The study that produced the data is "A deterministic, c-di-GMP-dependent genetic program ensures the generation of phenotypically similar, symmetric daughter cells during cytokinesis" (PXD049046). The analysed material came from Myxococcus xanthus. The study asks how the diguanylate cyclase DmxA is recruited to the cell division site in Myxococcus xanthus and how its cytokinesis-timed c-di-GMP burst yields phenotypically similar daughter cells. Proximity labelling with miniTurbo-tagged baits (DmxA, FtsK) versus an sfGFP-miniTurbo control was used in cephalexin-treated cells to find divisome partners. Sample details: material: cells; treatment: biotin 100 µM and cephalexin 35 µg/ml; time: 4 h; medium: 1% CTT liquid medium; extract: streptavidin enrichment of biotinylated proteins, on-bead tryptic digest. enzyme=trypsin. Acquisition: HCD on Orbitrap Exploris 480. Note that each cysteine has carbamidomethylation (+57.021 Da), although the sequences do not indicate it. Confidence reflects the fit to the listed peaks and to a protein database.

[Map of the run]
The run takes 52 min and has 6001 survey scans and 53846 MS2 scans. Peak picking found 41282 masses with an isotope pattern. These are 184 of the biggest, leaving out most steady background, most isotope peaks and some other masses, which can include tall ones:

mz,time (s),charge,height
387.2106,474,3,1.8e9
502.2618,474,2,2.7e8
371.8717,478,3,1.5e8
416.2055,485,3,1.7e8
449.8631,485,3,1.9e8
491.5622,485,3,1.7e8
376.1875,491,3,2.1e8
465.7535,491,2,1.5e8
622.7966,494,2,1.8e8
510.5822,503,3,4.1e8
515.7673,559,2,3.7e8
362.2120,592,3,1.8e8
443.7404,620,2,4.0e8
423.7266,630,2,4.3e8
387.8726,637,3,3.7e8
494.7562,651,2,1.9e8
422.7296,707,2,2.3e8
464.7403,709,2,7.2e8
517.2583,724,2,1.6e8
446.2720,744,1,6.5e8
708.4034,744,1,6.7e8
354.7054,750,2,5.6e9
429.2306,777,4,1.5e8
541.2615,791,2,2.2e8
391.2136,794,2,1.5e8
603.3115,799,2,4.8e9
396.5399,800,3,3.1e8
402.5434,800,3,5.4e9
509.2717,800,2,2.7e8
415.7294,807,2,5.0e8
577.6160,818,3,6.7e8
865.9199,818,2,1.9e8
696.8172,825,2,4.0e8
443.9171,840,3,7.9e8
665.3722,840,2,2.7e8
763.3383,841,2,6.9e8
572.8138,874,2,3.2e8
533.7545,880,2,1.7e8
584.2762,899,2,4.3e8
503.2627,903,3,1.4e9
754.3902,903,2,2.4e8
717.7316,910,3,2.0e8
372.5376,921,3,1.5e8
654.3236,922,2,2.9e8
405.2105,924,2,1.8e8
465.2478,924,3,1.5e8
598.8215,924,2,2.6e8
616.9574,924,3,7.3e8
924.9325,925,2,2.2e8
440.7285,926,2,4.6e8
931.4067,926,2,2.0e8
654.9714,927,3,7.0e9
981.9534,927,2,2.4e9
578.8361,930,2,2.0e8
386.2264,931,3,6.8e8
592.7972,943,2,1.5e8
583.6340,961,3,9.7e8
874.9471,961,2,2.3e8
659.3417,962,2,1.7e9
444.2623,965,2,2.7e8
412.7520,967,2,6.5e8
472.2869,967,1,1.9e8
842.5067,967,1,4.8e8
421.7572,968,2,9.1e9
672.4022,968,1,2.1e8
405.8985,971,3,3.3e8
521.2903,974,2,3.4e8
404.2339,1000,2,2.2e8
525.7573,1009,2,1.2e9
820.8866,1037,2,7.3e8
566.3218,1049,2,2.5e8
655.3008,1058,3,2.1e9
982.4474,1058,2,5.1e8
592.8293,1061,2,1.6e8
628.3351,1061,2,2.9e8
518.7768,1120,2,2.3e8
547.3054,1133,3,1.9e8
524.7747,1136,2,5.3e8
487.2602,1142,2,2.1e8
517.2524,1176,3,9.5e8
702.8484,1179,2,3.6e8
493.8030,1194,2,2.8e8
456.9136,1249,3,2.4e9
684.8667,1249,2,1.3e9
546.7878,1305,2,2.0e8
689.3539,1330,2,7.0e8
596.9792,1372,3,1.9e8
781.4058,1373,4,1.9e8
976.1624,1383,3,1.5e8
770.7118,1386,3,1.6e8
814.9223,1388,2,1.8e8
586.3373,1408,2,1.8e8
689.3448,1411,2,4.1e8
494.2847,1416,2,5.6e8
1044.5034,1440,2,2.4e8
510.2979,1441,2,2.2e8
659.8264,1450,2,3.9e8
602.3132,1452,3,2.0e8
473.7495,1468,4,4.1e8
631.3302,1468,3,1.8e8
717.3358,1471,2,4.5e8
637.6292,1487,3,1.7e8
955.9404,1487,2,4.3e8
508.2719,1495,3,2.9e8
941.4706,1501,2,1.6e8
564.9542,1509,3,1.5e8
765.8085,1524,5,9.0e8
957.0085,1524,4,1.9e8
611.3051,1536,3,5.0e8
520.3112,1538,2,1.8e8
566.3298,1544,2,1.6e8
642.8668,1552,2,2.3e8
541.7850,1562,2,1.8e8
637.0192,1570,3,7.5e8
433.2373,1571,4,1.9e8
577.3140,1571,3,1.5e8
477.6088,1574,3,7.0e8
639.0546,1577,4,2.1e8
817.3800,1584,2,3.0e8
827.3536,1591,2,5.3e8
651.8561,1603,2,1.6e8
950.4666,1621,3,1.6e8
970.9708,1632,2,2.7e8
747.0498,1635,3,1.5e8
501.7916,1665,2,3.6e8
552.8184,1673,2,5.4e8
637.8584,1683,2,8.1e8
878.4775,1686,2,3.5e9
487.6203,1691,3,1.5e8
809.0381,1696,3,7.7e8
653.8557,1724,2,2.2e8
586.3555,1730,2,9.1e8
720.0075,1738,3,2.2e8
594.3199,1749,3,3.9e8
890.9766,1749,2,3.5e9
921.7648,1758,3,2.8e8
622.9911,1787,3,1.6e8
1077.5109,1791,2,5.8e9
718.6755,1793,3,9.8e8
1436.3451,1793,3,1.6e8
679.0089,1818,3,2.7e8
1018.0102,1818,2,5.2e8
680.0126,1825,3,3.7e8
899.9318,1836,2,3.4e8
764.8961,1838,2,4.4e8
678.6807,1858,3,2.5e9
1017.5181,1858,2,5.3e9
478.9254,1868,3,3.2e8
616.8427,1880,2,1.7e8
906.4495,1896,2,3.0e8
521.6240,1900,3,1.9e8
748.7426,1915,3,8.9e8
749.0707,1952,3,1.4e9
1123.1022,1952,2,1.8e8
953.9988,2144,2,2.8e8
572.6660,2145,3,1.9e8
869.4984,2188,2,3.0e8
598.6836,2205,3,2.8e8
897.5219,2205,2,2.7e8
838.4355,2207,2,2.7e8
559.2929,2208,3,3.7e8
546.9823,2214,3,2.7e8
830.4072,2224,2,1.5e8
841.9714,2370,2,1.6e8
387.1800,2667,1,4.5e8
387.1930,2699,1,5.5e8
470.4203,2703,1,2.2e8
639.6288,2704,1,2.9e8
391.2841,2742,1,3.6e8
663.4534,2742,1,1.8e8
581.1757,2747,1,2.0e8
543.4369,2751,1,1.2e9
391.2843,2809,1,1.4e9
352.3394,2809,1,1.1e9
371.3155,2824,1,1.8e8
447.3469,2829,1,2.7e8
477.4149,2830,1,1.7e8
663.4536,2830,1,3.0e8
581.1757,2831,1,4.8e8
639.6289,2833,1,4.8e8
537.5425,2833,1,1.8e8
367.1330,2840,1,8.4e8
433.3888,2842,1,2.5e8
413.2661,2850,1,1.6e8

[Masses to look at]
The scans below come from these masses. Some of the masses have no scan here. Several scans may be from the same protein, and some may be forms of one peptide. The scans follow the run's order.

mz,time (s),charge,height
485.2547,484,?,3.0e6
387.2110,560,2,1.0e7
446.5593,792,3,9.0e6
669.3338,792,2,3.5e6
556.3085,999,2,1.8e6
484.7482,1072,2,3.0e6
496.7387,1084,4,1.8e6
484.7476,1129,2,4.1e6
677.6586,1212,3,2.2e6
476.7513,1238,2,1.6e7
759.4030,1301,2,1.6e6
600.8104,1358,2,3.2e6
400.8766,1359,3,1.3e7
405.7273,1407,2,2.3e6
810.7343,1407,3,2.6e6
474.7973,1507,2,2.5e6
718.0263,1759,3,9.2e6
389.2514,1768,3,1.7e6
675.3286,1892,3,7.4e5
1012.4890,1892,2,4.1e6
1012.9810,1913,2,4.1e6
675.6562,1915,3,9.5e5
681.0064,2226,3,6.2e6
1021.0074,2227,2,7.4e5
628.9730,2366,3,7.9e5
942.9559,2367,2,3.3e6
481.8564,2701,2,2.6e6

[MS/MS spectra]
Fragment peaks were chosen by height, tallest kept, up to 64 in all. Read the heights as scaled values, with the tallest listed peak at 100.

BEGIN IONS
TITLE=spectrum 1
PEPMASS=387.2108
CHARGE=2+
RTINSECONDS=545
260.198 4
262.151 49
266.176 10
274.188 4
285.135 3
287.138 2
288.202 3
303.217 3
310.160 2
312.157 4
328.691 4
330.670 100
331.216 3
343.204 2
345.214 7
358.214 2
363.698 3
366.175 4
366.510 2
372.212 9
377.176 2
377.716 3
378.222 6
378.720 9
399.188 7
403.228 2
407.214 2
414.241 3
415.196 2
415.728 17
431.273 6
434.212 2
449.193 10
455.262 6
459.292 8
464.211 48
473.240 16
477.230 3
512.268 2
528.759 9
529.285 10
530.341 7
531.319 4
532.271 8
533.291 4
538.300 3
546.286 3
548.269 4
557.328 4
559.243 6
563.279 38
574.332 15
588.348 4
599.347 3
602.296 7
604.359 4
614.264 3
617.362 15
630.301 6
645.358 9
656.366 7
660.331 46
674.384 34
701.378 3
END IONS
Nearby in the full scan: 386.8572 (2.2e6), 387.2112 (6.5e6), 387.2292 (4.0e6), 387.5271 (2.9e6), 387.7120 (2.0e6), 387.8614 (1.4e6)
Proposed peptide: IPVSDSR (secure)
From: Cyclic nucleotide-binding domain protein (MXAN_6248, Q1CYZ6)
Annotated peaks: 262.151 = y2, 377.176 = y3, 464.211 = y4, 563.279 = y5, 660.331 = y6, 330.670 = y6^2, 512.268 = b5, 399.188 = internal PVSD

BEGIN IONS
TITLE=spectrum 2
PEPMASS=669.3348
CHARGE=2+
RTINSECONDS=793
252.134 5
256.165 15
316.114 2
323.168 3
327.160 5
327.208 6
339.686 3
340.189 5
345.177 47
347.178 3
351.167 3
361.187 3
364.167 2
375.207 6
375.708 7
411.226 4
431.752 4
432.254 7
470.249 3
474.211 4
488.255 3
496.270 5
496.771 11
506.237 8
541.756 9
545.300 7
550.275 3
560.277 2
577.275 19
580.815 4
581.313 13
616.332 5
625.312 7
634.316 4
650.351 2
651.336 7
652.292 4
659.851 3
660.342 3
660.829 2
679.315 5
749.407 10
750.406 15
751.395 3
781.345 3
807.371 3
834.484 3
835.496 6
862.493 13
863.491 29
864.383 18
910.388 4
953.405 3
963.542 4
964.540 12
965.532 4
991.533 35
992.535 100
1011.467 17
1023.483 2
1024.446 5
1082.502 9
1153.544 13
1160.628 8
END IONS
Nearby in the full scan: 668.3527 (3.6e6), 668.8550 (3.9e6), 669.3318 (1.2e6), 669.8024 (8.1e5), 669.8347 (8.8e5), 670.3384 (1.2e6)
Proposed peptide: AIAAFGQECSRK (secure)
From: Cyclic nucleotide-binding domain protein (MXAN_6248, Q1CYZ6)
Annotated peaks: 550.275 = y4, 679.315 = y5, 807.371 = y6, 1011.467 = y8, 506.237 = y8^2, 1082.502 = y9, 541.756 = y9^2, 1153.544 = y10, 577.275 = y10^2, 256.165 = b3

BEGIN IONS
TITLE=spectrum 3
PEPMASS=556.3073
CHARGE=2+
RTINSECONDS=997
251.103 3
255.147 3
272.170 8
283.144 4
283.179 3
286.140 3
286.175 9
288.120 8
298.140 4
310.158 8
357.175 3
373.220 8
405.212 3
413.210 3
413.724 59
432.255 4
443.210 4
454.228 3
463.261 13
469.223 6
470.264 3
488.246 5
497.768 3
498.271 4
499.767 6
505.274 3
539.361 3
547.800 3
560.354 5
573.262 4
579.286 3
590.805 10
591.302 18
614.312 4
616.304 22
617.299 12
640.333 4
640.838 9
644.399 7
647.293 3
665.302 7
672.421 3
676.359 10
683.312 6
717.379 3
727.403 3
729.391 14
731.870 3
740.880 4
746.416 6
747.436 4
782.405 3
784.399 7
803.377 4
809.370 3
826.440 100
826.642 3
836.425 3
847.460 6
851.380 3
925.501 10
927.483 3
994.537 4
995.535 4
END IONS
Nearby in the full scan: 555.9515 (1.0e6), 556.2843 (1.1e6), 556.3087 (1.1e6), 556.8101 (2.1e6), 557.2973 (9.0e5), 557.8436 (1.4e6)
Proposed peptide: SVVPLQDTPR (secure)
From: Aminopeptidase N (MXAN_5137, Q1D232)
Annotated peaks: 272.170 = y2, 373.220 = y3, 488.246 = y4, 616.304 = y5, 729.391 = y6, 826.440 = y7, 413.724 = y7^2, 925.501 = y8, 463.261 = y8^2, 286.175 = b3, 255.147 = y2-17, 405.212 = y7-17^2, 547.800 = prec-17^2, 357.175 = internal LQD, 454.228 = internal PLQD

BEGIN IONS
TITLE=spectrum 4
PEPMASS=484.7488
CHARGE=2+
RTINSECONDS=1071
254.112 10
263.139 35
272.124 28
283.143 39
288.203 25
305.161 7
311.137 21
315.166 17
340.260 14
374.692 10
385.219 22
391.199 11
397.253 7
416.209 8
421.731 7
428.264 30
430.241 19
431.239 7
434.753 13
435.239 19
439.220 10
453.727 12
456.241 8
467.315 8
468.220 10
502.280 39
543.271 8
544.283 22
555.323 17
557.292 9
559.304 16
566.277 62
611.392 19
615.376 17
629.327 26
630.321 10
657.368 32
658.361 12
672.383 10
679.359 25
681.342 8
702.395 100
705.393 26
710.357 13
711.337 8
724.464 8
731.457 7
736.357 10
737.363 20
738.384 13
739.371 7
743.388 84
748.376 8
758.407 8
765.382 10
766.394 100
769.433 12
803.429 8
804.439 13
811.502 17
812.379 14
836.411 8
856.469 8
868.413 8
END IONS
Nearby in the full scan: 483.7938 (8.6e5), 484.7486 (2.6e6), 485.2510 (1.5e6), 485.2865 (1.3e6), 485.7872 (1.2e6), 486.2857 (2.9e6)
Proposed peptide: TTSIMLM[+15.9949]R (secure)
From: Cyclic nucleotide-binding domain protein (MXAN_6248, Q1CYZ6)
Annotated peaks: 435.239 = y3, 566.277 = y4, 679.359 = y5, 766.394 = y6, 502.280 = y4-64, 702.395 = y6-64, 748.376 = y6-18, 374.692 = y6-18^2, 272.124 = b3-18, 629.327 = b6-18

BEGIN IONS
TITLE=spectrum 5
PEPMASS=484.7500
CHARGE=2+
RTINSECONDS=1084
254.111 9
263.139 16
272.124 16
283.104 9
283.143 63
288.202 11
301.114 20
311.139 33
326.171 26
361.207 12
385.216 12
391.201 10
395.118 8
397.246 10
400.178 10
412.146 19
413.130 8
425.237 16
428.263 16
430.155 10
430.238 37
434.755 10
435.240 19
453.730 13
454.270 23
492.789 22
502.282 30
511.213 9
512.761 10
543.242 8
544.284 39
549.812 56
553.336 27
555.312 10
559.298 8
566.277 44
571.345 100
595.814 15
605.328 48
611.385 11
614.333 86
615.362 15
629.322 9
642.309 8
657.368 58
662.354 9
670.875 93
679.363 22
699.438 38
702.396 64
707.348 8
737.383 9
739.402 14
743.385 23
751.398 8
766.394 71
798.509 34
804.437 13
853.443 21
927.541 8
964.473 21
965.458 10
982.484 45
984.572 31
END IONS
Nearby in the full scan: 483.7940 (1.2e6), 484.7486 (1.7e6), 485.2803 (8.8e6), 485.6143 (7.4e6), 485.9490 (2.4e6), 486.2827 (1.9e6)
The same precursor as scan 4 and at about the same time. The peaks in common include that scan's y3, y4, y5 and y6.
Proposed peptide: TTSIMLM[+15.9949]R (probable)
From: Cyclic nucleotide-binding domain protein (MXAN_6248, Q1CYZ6)
Annotated peaks: 435.240 = y3, 566.277 = y4, 679.363 = y5, 766.394 = y6, 502.282 = y4-64, 615.362 = y5-64, 702.396 = y6-64, 272.124 = b3-18, 629.322 = b6-18

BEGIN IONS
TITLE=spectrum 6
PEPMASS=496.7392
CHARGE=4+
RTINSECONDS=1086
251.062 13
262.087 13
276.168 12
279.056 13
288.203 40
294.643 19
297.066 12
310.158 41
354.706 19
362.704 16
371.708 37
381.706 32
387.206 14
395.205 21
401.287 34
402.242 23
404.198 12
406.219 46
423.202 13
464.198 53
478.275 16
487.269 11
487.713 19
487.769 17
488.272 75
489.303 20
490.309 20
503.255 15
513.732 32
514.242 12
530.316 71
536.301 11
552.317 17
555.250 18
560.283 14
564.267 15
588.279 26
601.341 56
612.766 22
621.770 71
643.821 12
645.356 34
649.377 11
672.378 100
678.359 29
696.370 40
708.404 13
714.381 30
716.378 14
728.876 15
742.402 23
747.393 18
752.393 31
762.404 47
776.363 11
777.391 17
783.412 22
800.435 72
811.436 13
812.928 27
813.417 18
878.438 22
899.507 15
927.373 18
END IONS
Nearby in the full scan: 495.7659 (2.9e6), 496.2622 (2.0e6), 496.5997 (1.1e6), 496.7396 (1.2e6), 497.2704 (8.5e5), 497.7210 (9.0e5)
Proposed peptide: SDSHDRGTAVTDPDELIR (probable)
From: Uncharacterized protein (MXAN_4677, Q1D3D0)
Annotated peaks: 288.203 = y2, 401.287 = y3, 645.356 = y5, 742.402 = y6, 371.708 = y6^2, 464.198 = b9^2, 513.732 = b10^2, 621.770 = b12^2, 362.704 = y6-18^2, 555.250 = b11-18^2, 612.766 = b12-18^2

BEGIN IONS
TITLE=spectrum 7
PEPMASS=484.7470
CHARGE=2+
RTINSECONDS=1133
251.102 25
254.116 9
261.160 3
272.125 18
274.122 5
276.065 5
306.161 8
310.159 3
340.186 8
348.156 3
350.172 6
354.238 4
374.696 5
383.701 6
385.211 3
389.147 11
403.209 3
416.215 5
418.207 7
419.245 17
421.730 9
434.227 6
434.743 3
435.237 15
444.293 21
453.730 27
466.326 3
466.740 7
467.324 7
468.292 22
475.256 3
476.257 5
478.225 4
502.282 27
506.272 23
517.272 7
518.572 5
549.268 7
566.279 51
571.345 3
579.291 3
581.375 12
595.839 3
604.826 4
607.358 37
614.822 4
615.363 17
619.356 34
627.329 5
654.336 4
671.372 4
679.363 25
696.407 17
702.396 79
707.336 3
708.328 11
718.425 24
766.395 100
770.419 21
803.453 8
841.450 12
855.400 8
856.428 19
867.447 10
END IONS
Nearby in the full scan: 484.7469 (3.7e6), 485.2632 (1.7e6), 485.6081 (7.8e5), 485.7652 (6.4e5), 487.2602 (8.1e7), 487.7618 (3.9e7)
The same precursor as scan 4. A modification may sit on another residue here, which would move the fragments between the two sites. The peaks in common include that scan's y4, y5 and y6.
Proposed peptide: TTSIM[+15.9949]LMR (probable); TTSIMLM[+15.9949]R (outside chance)
Positional isomers that this scan does not fully resolve.
From: Cyclic nucleotide-binding domain protein (MXAN_6248, Q1CYZ6)
Annotated peaks (top candidate): 306.161 = y2, 419.245 = y3, 566.279 = y4, 679.363 = y5, 340.186 = y5^2, 766.395 = y6, 383.701 = y6^2, 867.447 = y7, 434.227 = y7^2, 502.282 = y4-64, 615.363 = y5-64, 702.396 = y6-64, 374.696 = y6-18^2, 803.453 = y7-64, 272.125 = b3-18, 385.211 = b4-18

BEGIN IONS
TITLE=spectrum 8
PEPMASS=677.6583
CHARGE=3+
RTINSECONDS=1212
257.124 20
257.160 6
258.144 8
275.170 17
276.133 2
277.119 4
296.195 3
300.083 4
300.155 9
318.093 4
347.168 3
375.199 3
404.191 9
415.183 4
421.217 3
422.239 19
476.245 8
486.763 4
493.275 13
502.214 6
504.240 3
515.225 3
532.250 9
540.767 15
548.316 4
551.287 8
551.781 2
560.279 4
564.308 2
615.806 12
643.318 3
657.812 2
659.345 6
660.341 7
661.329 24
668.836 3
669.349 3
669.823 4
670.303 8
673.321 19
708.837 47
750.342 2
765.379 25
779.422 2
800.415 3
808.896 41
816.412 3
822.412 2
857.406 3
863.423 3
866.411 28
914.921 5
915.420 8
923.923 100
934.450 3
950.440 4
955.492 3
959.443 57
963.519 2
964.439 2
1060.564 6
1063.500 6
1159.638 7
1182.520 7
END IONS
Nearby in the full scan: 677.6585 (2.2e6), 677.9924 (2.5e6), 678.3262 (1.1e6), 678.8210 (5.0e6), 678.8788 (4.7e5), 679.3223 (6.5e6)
Proposed peptide: LADDSLADEERAQLEEAR (secure)
From: Uncharacterized protein (MXAN_0572, Q1DET2)
Annotated peaks: 375.199 = y3, 504.240 = y4, 486.763 = y8^2, 551.287 = y9^2, 615.806 = y10^2, 673.321 = y11^2, 708.837 = y12^2, 765.379 = y13^2, 808.896 = y14^2, 866.411 = y15^2, 923.923 = y16^2, 959.443 = y17^2, 300.155 = b3, 415.183 = b4, 502.214 = b5, 955.492 = y8-17, 857.406 = y15-18^2, 914.921 = y16-18^2, 950.440 = y17-18^2, 300.083 = internal DDS-18, 318.093 = internal DDS, 915.420 = y16-18^2 isotope

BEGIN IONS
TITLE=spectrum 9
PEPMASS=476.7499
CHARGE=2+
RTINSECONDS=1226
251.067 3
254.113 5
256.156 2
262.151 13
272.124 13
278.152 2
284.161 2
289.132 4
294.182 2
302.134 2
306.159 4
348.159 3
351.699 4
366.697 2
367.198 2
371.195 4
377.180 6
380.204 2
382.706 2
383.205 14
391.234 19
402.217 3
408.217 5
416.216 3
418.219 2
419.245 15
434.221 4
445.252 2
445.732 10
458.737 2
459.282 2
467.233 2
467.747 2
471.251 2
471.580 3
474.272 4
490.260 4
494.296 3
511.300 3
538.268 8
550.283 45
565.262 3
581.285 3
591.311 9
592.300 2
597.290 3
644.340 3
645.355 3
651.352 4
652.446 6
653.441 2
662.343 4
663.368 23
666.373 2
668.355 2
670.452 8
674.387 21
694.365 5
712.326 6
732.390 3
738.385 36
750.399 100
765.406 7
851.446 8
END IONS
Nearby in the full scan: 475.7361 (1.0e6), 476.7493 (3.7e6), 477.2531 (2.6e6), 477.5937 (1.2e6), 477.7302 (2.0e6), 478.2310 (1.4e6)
Relative to scan 7, this peptide measures about 15.99 Da lighter. The peaks in common include scan 7's y2 and y3. Moved by the same mass: scan 7's y4 to 550.283, y5 to 663.368, y6 to 750.399, y7 to 851.446.
Proposed peptide: TTSIMLMR (secure)
From: Cyclic nucleotide-binding domain protein (MXAN_6248, Q1CYZ6)
Annotated peaks: 306.159 = y2, 419.245 = y3, 550.283 = y4, 663.368 = y5, 750.399 = y6, 851.446 = y7, 289.132 = y2-17, 402.217 = y3-17, 732.390 = y6-18, 366.697 = y6-18^2, 272.124 = b3-18, 467.747 = prec-18^2
Apparently also in the isolation window: RFNYLHYTADK, 3+, precursor 476.57. Ions: 418.219 = b3, 434.221 = y4, 581.285 = b4, 597.290 = y5, 694.365 = b5

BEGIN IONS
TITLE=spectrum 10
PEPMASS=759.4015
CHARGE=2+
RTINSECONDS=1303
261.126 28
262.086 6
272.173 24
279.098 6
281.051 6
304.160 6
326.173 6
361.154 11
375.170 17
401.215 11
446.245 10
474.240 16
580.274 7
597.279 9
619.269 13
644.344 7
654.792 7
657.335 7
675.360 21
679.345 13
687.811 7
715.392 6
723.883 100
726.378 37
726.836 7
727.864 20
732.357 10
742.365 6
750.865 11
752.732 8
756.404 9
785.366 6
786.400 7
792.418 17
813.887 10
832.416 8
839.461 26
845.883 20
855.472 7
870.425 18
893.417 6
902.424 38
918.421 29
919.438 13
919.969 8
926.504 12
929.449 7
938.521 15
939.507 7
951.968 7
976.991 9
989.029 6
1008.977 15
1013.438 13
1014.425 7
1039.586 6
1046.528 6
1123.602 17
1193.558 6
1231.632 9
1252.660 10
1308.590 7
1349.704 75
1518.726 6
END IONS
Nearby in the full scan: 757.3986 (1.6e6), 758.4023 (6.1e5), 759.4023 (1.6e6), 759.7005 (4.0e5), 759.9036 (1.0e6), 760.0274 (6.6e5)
Proposed peptide: APPEGQVLPLDEPR (secure)
From: Uncharacterized protein (MXAN_0572, Q1DET2)
Annotated peaks: 272.173 = y2, 401.215 = y3, 726.378 = y6, 839.461 = y7, 938.521 = y8, 1123.602 = y10, 1252.660 = y11, 1349.704 = y12, 675.360 = y12^2, 723.883 = y13^2, 580.274 = b6, 679.345 = b7, 792.418 = b8, 326.173 = internal PLD

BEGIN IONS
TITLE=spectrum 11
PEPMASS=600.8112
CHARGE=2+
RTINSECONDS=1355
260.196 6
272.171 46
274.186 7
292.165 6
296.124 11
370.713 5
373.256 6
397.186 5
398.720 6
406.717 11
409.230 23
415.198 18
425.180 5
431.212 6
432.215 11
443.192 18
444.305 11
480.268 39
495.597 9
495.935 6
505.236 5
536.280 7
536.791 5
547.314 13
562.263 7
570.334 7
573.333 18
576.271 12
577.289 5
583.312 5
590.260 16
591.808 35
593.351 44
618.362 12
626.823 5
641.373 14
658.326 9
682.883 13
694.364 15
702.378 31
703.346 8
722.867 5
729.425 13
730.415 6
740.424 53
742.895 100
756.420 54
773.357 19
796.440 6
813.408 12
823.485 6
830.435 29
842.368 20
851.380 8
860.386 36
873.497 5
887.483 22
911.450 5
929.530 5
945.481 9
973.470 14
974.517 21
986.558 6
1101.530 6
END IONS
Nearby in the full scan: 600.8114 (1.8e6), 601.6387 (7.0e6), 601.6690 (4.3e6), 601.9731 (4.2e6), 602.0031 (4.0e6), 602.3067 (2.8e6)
Proposed peptide: EPSFFLAHPR (secure)
From: Cyclic nucleotide-binding domain protein (MXAN_6248, Q1CYZ6)
Annotated peaks: 272.171 = y2, 409.230 = y3, 480.268 = y4, 593.351 = y5, 740.424 = y6, 370.713 = y6^2, 887.483 = y7, 974.517 = y8, 296.124 = b3-18, 443.192 = b4-18, 590.260 = b5-18, 703.346 = b6-18, 911.450 = b8-18, 591.808 = prec-18^2

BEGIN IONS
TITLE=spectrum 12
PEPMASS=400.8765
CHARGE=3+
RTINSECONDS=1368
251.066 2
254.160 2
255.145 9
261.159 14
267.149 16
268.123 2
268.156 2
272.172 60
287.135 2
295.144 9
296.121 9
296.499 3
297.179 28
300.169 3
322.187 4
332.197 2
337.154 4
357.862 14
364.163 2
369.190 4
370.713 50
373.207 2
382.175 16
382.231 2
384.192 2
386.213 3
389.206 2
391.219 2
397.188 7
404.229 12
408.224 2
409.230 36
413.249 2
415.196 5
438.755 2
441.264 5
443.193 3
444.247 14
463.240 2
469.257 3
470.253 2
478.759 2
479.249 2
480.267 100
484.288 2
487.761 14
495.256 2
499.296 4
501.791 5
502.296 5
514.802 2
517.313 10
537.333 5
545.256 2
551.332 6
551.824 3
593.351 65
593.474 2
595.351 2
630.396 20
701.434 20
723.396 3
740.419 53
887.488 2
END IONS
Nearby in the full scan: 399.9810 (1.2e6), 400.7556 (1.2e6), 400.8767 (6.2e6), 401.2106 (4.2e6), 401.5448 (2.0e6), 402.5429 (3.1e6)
Same neutral mass as scan 11, at another charge and at about the same time. The peaks in common include that scan's y2, y3, y4, y5, y6, y6^2 and y7.
Proposed peptide: EPSFFLAHPR (secure)
From: Cyclic nucleotide-binding domain protein (MXAN_6248, Q1CYZ6)
Annotated peaks: 272.172 = y2, 409.230 = y3, 480.267 = y4, 593.351 = y5, 297.179 = y5^2, 740.419 = y6, 370.713 = y6^2, 887.488 = y7, 444.247 = y7^2, 296.499 = y7^3, 487.761 = y8^2, 357.862 = y9^3, 254.160 = y2-18, 255.145 = y2-17, 391.219 = y3-18, 463.240 = y4-17, 723.396 = y6-17, 478.759 = y8-18^2, 479.249 = y8-17^2, 296.121 = b3-18, 443.193 = b4-18, 261.159 = internal FL, 267.149 = internal FF-28, 295.144 = internal FF, 322.187 = internal LAH, 332.197 = internal FLA, 364.163 = internal SFF-18, 382.175 = internal SFF, 469.257 = internal FLAH, 495.256 = internal SFFL

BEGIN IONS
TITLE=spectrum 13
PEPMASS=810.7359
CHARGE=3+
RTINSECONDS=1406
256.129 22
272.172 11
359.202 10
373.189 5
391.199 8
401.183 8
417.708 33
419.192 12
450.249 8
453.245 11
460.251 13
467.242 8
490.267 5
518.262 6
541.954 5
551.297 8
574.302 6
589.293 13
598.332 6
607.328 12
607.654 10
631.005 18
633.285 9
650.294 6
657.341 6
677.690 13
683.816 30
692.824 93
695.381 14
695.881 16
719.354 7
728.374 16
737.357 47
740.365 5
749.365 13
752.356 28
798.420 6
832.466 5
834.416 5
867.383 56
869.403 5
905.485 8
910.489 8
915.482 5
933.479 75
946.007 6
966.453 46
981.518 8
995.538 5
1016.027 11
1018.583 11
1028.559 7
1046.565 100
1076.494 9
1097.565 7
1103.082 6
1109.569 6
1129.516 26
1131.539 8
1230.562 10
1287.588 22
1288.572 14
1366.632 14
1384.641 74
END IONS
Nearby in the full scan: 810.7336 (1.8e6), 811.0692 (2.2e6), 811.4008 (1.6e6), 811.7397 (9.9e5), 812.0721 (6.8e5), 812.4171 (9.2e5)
Proposed peptide: LAAGHTGEPVLPGTYVDYETSPR (secure)
From: Cyclic nucleotide-binding domain protein (MXAN_6248, Q1CYZ6)
Annotated peaks: 272.172 = y2, 359.202 = y3, 460.251 = y4, 589.293 = y5, 752.356 = y6, 867.383 = y7, 966.453 = y8, 1129.516 = y9, 1230.562 = y10, 1287.588 = y11, 1384.641 = y12, 692.824 = y12^2, 749.365 = y13^2, 450.249 = b5, 551.297 = b6, 737.357 = b8, 834.416 = b9, 417.708 = b9^2, 933.479 = b10, 467.242 = b10^2, 1046.565 = b11, 1366.632 = y12-18, 683.816 = y12-18^2, 740.365 = y13-18^2, 719.354 = b8-18, 1028.559 = b11-18, 905.485 = a10, 256.129 = internal PGT, 419.192 = internal PGTY, 518.262 = internal PGTYV, 633.285 = internal PGTYVD

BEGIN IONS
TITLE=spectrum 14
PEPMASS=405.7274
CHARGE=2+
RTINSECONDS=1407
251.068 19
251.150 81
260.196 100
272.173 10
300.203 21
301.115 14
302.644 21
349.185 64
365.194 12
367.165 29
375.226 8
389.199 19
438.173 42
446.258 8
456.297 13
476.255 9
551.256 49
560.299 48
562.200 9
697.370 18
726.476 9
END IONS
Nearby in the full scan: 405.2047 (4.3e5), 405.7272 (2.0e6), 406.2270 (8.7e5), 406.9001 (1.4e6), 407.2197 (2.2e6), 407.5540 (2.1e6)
Proposed peptide: LHNADLK (secure)
From: Cyclic nucleotide-binding domain protein (MXAN_6248, Q1CYZ6)
Annotated peaks: 260.196 = y2, 375.226 = y3, 446.258 = y4, 560.299 = y5, 697.370 = y6, 349.185 = y6^2, 251.150 = b2, 365.194 = b3, 551.256 = b5, 301.115 = internal NAD, 438.173 = internal HNAD

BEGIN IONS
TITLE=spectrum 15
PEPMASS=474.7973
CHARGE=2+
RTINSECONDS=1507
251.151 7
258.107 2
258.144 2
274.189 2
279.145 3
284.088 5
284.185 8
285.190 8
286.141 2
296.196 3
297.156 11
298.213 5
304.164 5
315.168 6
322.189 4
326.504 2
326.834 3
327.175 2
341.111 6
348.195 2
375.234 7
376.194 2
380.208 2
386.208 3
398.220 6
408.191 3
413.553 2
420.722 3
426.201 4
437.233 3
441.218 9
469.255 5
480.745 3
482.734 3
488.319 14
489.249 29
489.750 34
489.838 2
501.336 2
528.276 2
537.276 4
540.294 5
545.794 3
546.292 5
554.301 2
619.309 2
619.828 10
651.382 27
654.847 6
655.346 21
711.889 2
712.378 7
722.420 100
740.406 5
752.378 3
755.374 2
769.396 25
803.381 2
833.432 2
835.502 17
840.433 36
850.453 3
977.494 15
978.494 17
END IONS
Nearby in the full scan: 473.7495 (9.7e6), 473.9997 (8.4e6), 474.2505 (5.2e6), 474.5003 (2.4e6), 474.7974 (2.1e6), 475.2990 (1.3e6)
Proposed peptide: LLAYLTVR (secure)
From: Uncharacterized protein (MXAN_0572, Q1DET2)
Annotated peaks: 274.189 = y2, 375.234 = y3, 488.319 = y4, 651.382 = y5, 722.420 = y6, 835.502 = y7, 298.213 = b3
Apparently also in the isolation window: LQGDGLAFIHAGGTLHER, 4+, precursor 473.75. Ions: 304.164 = y2, 441.218 = y3, 554.301 = y4, 712.378 = y6, 769.396 = y7, 840.433 = y8, 977.494 = y9

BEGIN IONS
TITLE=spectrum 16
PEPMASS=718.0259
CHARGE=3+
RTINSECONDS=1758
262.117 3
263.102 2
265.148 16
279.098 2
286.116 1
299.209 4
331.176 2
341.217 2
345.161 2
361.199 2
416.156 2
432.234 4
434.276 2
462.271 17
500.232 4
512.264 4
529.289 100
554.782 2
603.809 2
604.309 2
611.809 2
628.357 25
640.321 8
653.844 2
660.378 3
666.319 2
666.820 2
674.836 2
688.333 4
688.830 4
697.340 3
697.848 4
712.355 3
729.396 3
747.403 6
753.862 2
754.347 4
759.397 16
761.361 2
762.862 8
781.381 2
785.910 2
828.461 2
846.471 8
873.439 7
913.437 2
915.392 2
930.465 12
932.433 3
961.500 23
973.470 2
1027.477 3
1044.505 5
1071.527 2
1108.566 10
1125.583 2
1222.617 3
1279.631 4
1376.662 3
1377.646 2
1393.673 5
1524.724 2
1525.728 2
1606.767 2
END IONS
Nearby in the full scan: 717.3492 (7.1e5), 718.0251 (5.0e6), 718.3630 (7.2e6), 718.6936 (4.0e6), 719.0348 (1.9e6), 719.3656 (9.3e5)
Proposed peptide: KGIYPTSVDFNGNMVPAWR (secure)
From: Cyclic nucleotide-binding domain protein (MXAN_6248, Q1CYZ6)
Annotated peaks: 361.199 = y2, 432.234 = y3, 529.289 = y4, 265.148 = y4^2, 628.357 = y5, 759.397 = y6, 873.439 = y7, 930.465 = y8, 1044.505 = y9, 299.209 = b3, 462.271 = b4, 660.378 = b6, 747.403 = b7, 846.471 = b8, 961.500 = b9, 1108.566 = b10, 554.782 = b10^2, 1222.617 = b11, 611.809 = b11^2, 1279.631 = b12, 640.321 = b12^2, 1393.673 = b13, 697.340 = b13^2, 1524.724 = b14, 762.862 = b14^2, 512.264 = y4-17, 913.437 = y8-17, 1027.477 = y9-17, 729.396 = b7-18, 828.461 = b8-18, 1376.662 = b13-17, 688.333 = b13-18^2, 688.830 = b13-17^2, 753.862 = b14-18^2, 754.347 = b14-17^2, 1606.767 = b15-17, 434.276 = a4, 712.355 = prec-17^3, 262.117 = internal FN, 263.102 = internal DF, 286.116 = internal NGN, 345.161 = internal NMV, 500.232 = internal PTSVD, 697.848 = b13^2 isotope, 1525.728 = b14 isotope

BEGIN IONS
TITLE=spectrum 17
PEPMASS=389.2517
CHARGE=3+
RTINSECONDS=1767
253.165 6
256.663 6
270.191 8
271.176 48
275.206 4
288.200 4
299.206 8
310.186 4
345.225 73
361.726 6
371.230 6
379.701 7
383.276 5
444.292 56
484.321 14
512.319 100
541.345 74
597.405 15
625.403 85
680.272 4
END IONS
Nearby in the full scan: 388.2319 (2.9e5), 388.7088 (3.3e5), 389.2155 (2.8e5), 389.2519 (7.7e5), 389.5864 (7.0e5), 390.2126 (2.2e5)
Proposed peptide: LRIELPVGLR (secure)
From: Aminopeptidase N (MXAN_5137, Q1D232)
Annotated peaks: 288.200 = y2, 345.225 = y3, 444.292 = y4, 541.345 = y5, 271.176 = y5^2, 270.191 = b2, 383.276 = b3, 512.319 = b4, 256.663 = b4^2, 625.403 = b5, 253.165 = b2-17, 484.321 = a4, 597.405 = a5

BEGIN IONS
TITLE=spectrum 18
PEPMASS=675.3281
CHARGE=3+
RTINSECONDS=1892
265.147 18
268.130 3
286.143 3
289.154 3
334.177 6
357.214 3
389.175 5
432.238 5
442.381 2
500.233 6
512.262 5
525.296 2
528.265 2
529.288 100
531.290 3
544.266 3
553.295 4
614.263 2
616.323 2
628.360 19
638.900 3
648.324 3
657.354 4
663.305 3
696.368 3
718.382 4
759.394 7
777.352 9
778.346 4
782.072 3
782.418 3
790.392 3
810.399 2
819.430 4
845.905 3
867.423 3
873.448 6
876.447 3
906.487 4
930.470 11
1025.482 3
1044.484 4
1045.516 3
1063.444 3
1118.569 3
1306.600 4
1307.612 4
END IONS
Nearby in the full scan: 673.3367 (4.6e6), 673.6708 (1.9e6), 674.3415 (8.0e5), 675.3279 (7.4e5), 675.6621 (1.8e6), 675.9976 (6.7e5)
Relative to scan 16, the neutral mass is about 128.09 Da lighter. Shared peaks include that scan's y3, y4, y4^2, y5, y6, y7, y8 and y9. Moved by the same mass: that scan's b4 to 334.177 (b3 here), b8 to 718.382 (b7 here).
Proposed peptide: GIYPTSVDFNGNMVPAWR (secure)
From: Cyclic nucleotide-binding domain protein (MXAN_6248, Q1CYZ6)
Annotated peaks: 432.238 = y3, 529.288 = y4, 265.147 = y4^2, 628.360 = y5, 759.394 = y6, 873.448 = y7, 930.470 = y8, 1044.484 = y9, 1306.600 = y11, 845.905 = y15^2, 334.177 = b3, 718.382 = b7, 512.262 = y4-17, 500.233 = internal PTSVD, 1307.612 = y11 isotope

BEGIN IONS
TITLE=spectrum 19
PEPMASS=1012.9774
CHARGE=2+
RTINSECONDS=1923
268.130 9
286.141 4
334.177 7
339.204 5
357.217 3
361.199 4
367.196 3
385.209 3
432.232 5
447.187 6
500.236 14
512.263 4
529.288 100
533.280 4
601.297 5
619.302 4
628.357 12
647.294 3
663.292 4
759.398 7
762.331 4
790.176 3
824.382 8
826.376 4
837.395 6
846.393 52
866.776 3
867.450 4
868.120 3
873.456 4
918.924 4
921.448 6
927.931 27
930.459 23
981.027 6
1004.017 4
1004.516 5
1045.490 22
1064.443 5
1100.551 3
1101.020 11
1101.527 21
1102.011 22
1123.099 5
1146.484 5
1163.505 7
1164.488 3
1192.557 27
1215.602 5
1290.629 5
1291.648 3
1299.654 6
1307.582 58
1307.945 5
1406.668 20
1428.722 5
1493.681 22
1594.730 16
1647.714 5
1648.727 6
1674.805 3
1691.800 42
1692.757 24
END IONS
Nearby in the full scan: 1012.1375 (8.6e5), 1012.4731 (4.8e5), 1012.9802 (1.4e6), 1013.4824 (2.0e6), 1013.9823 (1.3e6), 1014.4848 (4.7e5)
Against scan 18, this peptide measures about 0.98 Da heavier. Shared peaks include scan 18's b3, y3, y4, y5, y6 and y8. Moved by the same mass, divided by the ion's charge: scan 18's y11 to 1307.582, y15^2 to 846.393.
Proposed peptide: GIYPTSVDFN[+0.9840]GNMVPAWR (secure)
From: Cyclic nucleotide-binding domain protein (MXAN_6248, Q1CYZ6)
Annotated peaks: 361.199 = y2, 432.232 = y3, 529.288 = y4, 628.357 = y5, 759.398 = y6, 930.459 = y8, 1045.490 = y9, 1192.557 = y10, 1307.582 = y11, 1406.668 = y12, 1493.681 = y13, 1594.730 = y14, 1691.800 = y15, 846.393 = y15^2, 927.931 = y16^2, 334.177 = b3, 619.302 = b6, 512.263 = y4-17, 837.395 = y15-18^2, 918.924 = y16-18^2, 601.297 = b6-18, 1647.714 = b16-17, 268.130 = internal PTS-18, 286.141 = internal PTS, 385.209 = internal PTSV, 500.236 = internal PTSVD, 1648.727 = b16-17 isotope

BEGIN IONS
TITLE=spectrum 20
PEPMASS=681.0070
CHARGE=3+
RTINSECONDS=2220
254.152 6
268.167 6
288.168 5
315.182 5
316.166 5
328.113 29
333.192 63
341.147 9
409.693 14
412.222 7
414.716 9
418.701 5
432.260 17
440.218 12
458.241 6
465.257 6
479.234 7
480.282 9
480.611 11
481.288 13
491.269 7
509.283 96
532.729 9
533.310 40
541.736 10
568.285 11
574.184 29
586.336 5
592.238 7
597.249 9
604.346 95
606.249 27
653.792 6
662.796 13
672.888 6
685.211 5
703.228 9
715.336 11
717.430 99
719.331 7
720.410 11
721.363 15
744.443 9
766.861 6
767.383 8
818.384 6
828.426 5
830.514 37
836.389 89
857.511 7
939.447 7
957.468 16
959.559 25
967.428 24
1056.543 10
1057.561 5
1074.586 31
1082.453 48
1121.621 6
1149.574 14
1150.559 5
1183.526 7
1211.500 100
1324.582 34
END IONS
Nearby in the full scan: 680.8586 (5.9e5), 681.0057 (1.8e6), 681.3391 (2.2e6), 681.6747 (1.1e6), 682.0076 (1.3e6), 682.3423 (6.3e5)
Proposed peptide: RGPPTPDDMDELLATVWK (secure)
From: Cyclic nucleotide-binding domain protein (MXAN_6248, Q1CYZ6)
Annotated peaks: 333.192 = y2, 432.260 = y3, 533.310 = y4, 604.346 = y5, 717.430 = y6, 830.514 = y7, 959.559 = y8, 480.282 = y8^2, 1074.586 = y9, 766.861 = y13^2, 509.283 = b5, 721.363 = b7, 836.389 = b8, 418.701 = b8^2, 967.428 = b9, 1082.453 = b10, 541.736 = b10^2, 1211.500 = b11, 606.249 = b11^2, 1324.582 = b12, 662.796 = b12^2, 719.331 = b13^2, 315.182 = y2-18, 316.166 = y2-17, 586.336 = y5-18, 1057.561 = y9-17, 491.269 = b5-18, 818.384 = b8-18, 409.693 = b8-18^2, 532.729 = b10-18^2, 597.249 = b11-18^2, 653.792 = b12-18^2, 939.447 = b17-17^2, 481.288 = a5, 328.113 = internal PDD, 458.241 = internal ATVW, 574.184 = internal PDDMD, 703.228 = internal PDDMDE

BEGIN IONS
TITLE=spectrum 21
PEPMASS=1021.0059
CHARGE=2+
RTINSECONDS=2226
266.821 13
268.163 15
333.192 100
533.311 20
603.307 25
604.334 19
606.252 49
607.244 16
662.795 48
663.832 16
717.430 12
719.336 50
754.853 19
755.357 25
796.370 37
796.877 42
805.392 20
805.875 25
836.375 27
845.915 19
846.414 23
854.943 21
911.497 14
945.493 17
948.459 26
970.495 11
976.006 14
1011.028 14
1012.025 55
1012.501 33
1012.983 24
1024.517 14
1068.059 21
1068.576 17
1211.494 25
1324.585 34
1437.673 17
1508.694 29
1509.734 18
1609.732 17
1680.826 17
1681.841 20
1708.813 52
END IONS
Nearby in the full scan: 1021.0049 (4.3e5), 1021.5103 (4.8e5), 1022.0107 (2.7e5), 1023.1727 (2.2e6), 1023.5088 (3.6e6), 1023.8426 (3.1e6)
The same neutral mass as scan 20, at another charge and at about the same time. Shared peaks include scan 20's b11^2, b12, b12^2, b13^2, y2, y4, y5 and y6.
Proposed peptide: RGPPTPDDMDELLATVWK (probable)
From: Cyclic nucleotide-binding domain protein (MXAN_6248, Q1CYZ6)
Annotated peaks: 333.192 = y2, 533.311 = y4, 604.334 = y5, 717.430 = y6, 603.307 = y10^2, 836.375 = b8, 1211.494 = b11, 606.252 = b11^2, 1324.585 = b12, 662.795 = b12^2, 1437.673 = b13, 719.336 = b13^2, 1508.694 = b14, 754.853 = b14^2, 1609.732 = b15, 805.392 = b15^2, 1708.813 = b16, 796.370 = b15-18^2, 796.877 = b15-17^2, 845.915 = b16-18^2, 846.414 = b16-17^2, 1680.826 = a16, 1012.501 = prec-17^2, 755.357 = b14^2 isotope, 1681.841 = a16 isotope

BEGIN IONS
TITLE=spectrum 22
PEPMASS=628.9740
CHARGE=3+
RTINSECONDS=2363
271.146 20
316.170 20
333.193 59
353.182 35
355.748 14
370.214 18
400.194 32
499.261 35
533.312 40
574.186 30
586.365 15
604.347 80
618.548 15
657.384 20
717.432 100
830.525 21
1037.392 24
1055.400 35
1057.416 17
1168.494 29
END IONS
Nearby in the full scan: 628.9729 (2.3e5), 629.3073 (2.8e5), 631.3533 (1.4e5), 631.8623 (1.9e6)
Relative to scan 21, this peptide measures about 156.10 Da lighter. Recurring here: scan 21's y2, y4, y5 and y6. Shifted by that mass: that scan's b11 to 1055.400 (b10 here), b12 to 1168.494 (b11 here).
Proposed peptide: GPPTPDDMDELLATVWK (probable)
From: Cyclic nucleotide-binding domain protein (MXAN_6248, Q1CYZ6)
Annotated peaks: 333.193 = y2, 533.312 = y4, 604.347 = y5, 717.432 = y6, 830.525 = y7, 353.182 = b4, 1055.400 = b10, 1168.494 = b11, 316.170 = y2-17, 1037.392 = b10-18, 574.186 = internal PDDMD

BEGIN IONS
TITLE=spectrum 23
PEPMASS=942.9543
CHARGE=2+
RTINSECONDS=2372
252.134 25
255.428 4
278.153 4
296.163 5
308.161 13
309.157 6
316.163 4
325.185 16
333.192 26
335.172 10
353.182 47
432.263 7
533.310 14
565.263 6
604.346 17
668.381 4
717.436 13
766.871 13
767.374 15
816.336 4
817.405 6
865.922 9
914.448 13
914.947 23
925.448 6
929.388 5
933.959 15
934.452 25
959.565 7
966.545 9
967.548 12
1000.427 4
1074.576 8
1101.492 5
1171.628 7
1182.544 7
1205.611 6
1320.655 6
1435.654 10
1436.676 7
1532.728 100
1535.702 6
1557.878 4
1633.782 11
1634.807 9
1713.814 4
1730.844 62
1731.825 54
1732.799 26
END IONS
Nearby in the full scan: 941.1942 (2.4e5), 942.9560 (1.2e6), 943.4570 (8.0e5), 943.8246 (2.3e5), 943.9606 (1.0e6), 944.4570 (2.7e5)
Same neutral mass as scan 22, in a different charge state and at about the same time. Recurring here: scan 22's b4, y2, y4, y5 and y6.
Proposed peptide: GPPTPDDMDELLATVWK (secure)
From: Cyclic nucleotide-binding domain protein (MXAN_6248, Q1CYZ6)
Annotated peaks: 333.192 = y2, 432.263 = y3, 533.310 = y4, 604.346 = y5, 717.436 = y6, 959.565 = y8, 1074.576 = y9, 1205.611 = y10, 1320.655 = y11, 1532.728 = y13, 766.871 = y13^2, 1633.782 = y14, 817.405 = y14^2, 1730.844 = y15, 865.922 = y15^2, 914.448 = y16^2, 252.134 = b3, 353.182 = b4, 565.263 = b6, 316.163 = y2-17, 1713.814 = y15-17, 335.172 = b4-18, 933.959 = prec-18^2, 934.452 = prec-17^2, 278.153 = internal PPT-18, 296.163 = internal PPT, 767.374 = y13^2 isotope, 914.947 = y16^2 isotope

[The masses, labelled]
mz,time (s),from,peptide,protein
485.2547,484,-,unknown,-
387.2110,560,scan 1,IPVSDSR,Cyclic nucleotide-binding domain protein (Q1CYZ6)
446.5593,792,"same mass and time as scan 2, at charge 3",AIAAFGQECSRK,Cyclic nucleotide-binding domain protein (Q1CYZ6)
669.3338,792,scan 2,AIAAFGQECSRK,Cyclic nucleotide-binding domain protein (Q1CYZ6)
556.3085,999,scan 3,SVVPLQDTPR,Aminopeptidase N (Q1D232)
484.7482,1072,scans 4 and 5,TTSIMLM[+15.9949]R,Cyclic nucleotide-binding domain protein (Q1CYZ6)
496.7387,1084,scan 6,SDSHDRGTAVTDPDELIR,Uncharacterized protein (Q1D3D0)
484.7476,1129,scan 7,TTSIM[+15.9949]LMR (site uncertain),Cyclic nucleotide-binding domain protein (Q1CYZ6)
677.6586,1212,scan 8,LADDSLADEERAQLEEAR,Uncharacterized protein (Q1DET2)
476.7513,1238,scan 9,TTSIMLMR,Cyclic nucleotide-binding domain protein (Q1CYZ6)
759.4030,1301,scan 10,APPEGQVLPLDEPR,Uncharacterized protein (Q1DET2)
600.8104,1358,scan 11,EPSFFLAHPR,Cyclic nucleotide-binding domain protein (Q1CYZ6)
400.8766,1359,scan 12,EPSFFLAHPR,Cyclic nucleotide-binding domain protein (Q1CYZ6)
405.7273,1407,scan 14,LHNADLK,Cyclic nucleotide-binding domain protein (Q1CYZ6)
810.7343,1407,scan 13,LAAGHTGEPVLPGTYVDYETSPR,Cyclic nucleotide-binding domain protein (Q1CYZ6)
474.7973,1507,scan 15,LLAYLTVR,Uncharacterized protein (Q1DET2)
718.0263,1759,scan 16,KGIYPTSVDFNGNMVPAWR,Cyclic nucleotide-binding domain protein (Q1CYZ6)
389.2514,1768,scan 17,LRIELPVGLR,Aminopeptidase N (Q1D232)
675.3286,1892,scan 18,GIYPTSVDFNGNMVPAWR,Cyclic nucleotide-binding domain protein (Q1CYZ6)
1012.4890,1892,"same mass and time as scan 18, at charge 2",GIYPTSVDFNGNMVPAWR,Cyclic nucleotide-binding domain protein (Q1CYZ6)
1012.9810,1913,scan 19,GIYPTSVDFN[+0.9840]GNMVPAWR,Cyclic nucleotide-binding domain protein (Q1CYZ6)
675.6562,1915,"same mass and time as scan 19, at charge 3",GIYPTSVDFN[+0.9840]GNMVPAWR,Cyclic nucleotide-binding domain protein (Q1CYZ6)
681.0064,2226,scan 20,RGPPTPDDMDELLATVWK,Cyclic nucleotide-binding domain protein (Q1CYZ6)
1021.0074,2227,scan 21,RGPPTPDDMDELLATVWK,Cyclic nucleotide-binding domain protein (Q1CYZ6)
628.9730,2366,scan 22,GPPTPDDMDELLATVWK,Cyclic nucleotide-binding domain protein (Q1CYZ6)
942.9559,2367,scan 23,GPPTPDDMDELLATVWK,Cyclic nucleotide-binding domain protein (Q1CYZ6)
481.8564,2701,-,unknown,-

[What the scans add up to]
- Scans 1, 2, 4, 5, 7, 9, 11, 12, 13, 14, 16, 18, 19, 20, 21, 22 and 23: 10 peptides of Cyclic nucleotide-binding domain protein (MXAN_6248, Q1CYZ6). These scans cover residues 230-252, 308-314, 321-378 and 388-402 of its 469 residues.
- Scans 3 and 17: 2 peptides of Aminopeptidase N (MXAN_5137, Q1D232). These scans cover residues 84-93 and 135-144 of its 584 residues.
- Scans 8, 10 and 15: 3 peptides of Uncharacterized protein (MXAN_0572, Q1DET2). These scans cover residues 62-83 and 190-207 of its 276 residues.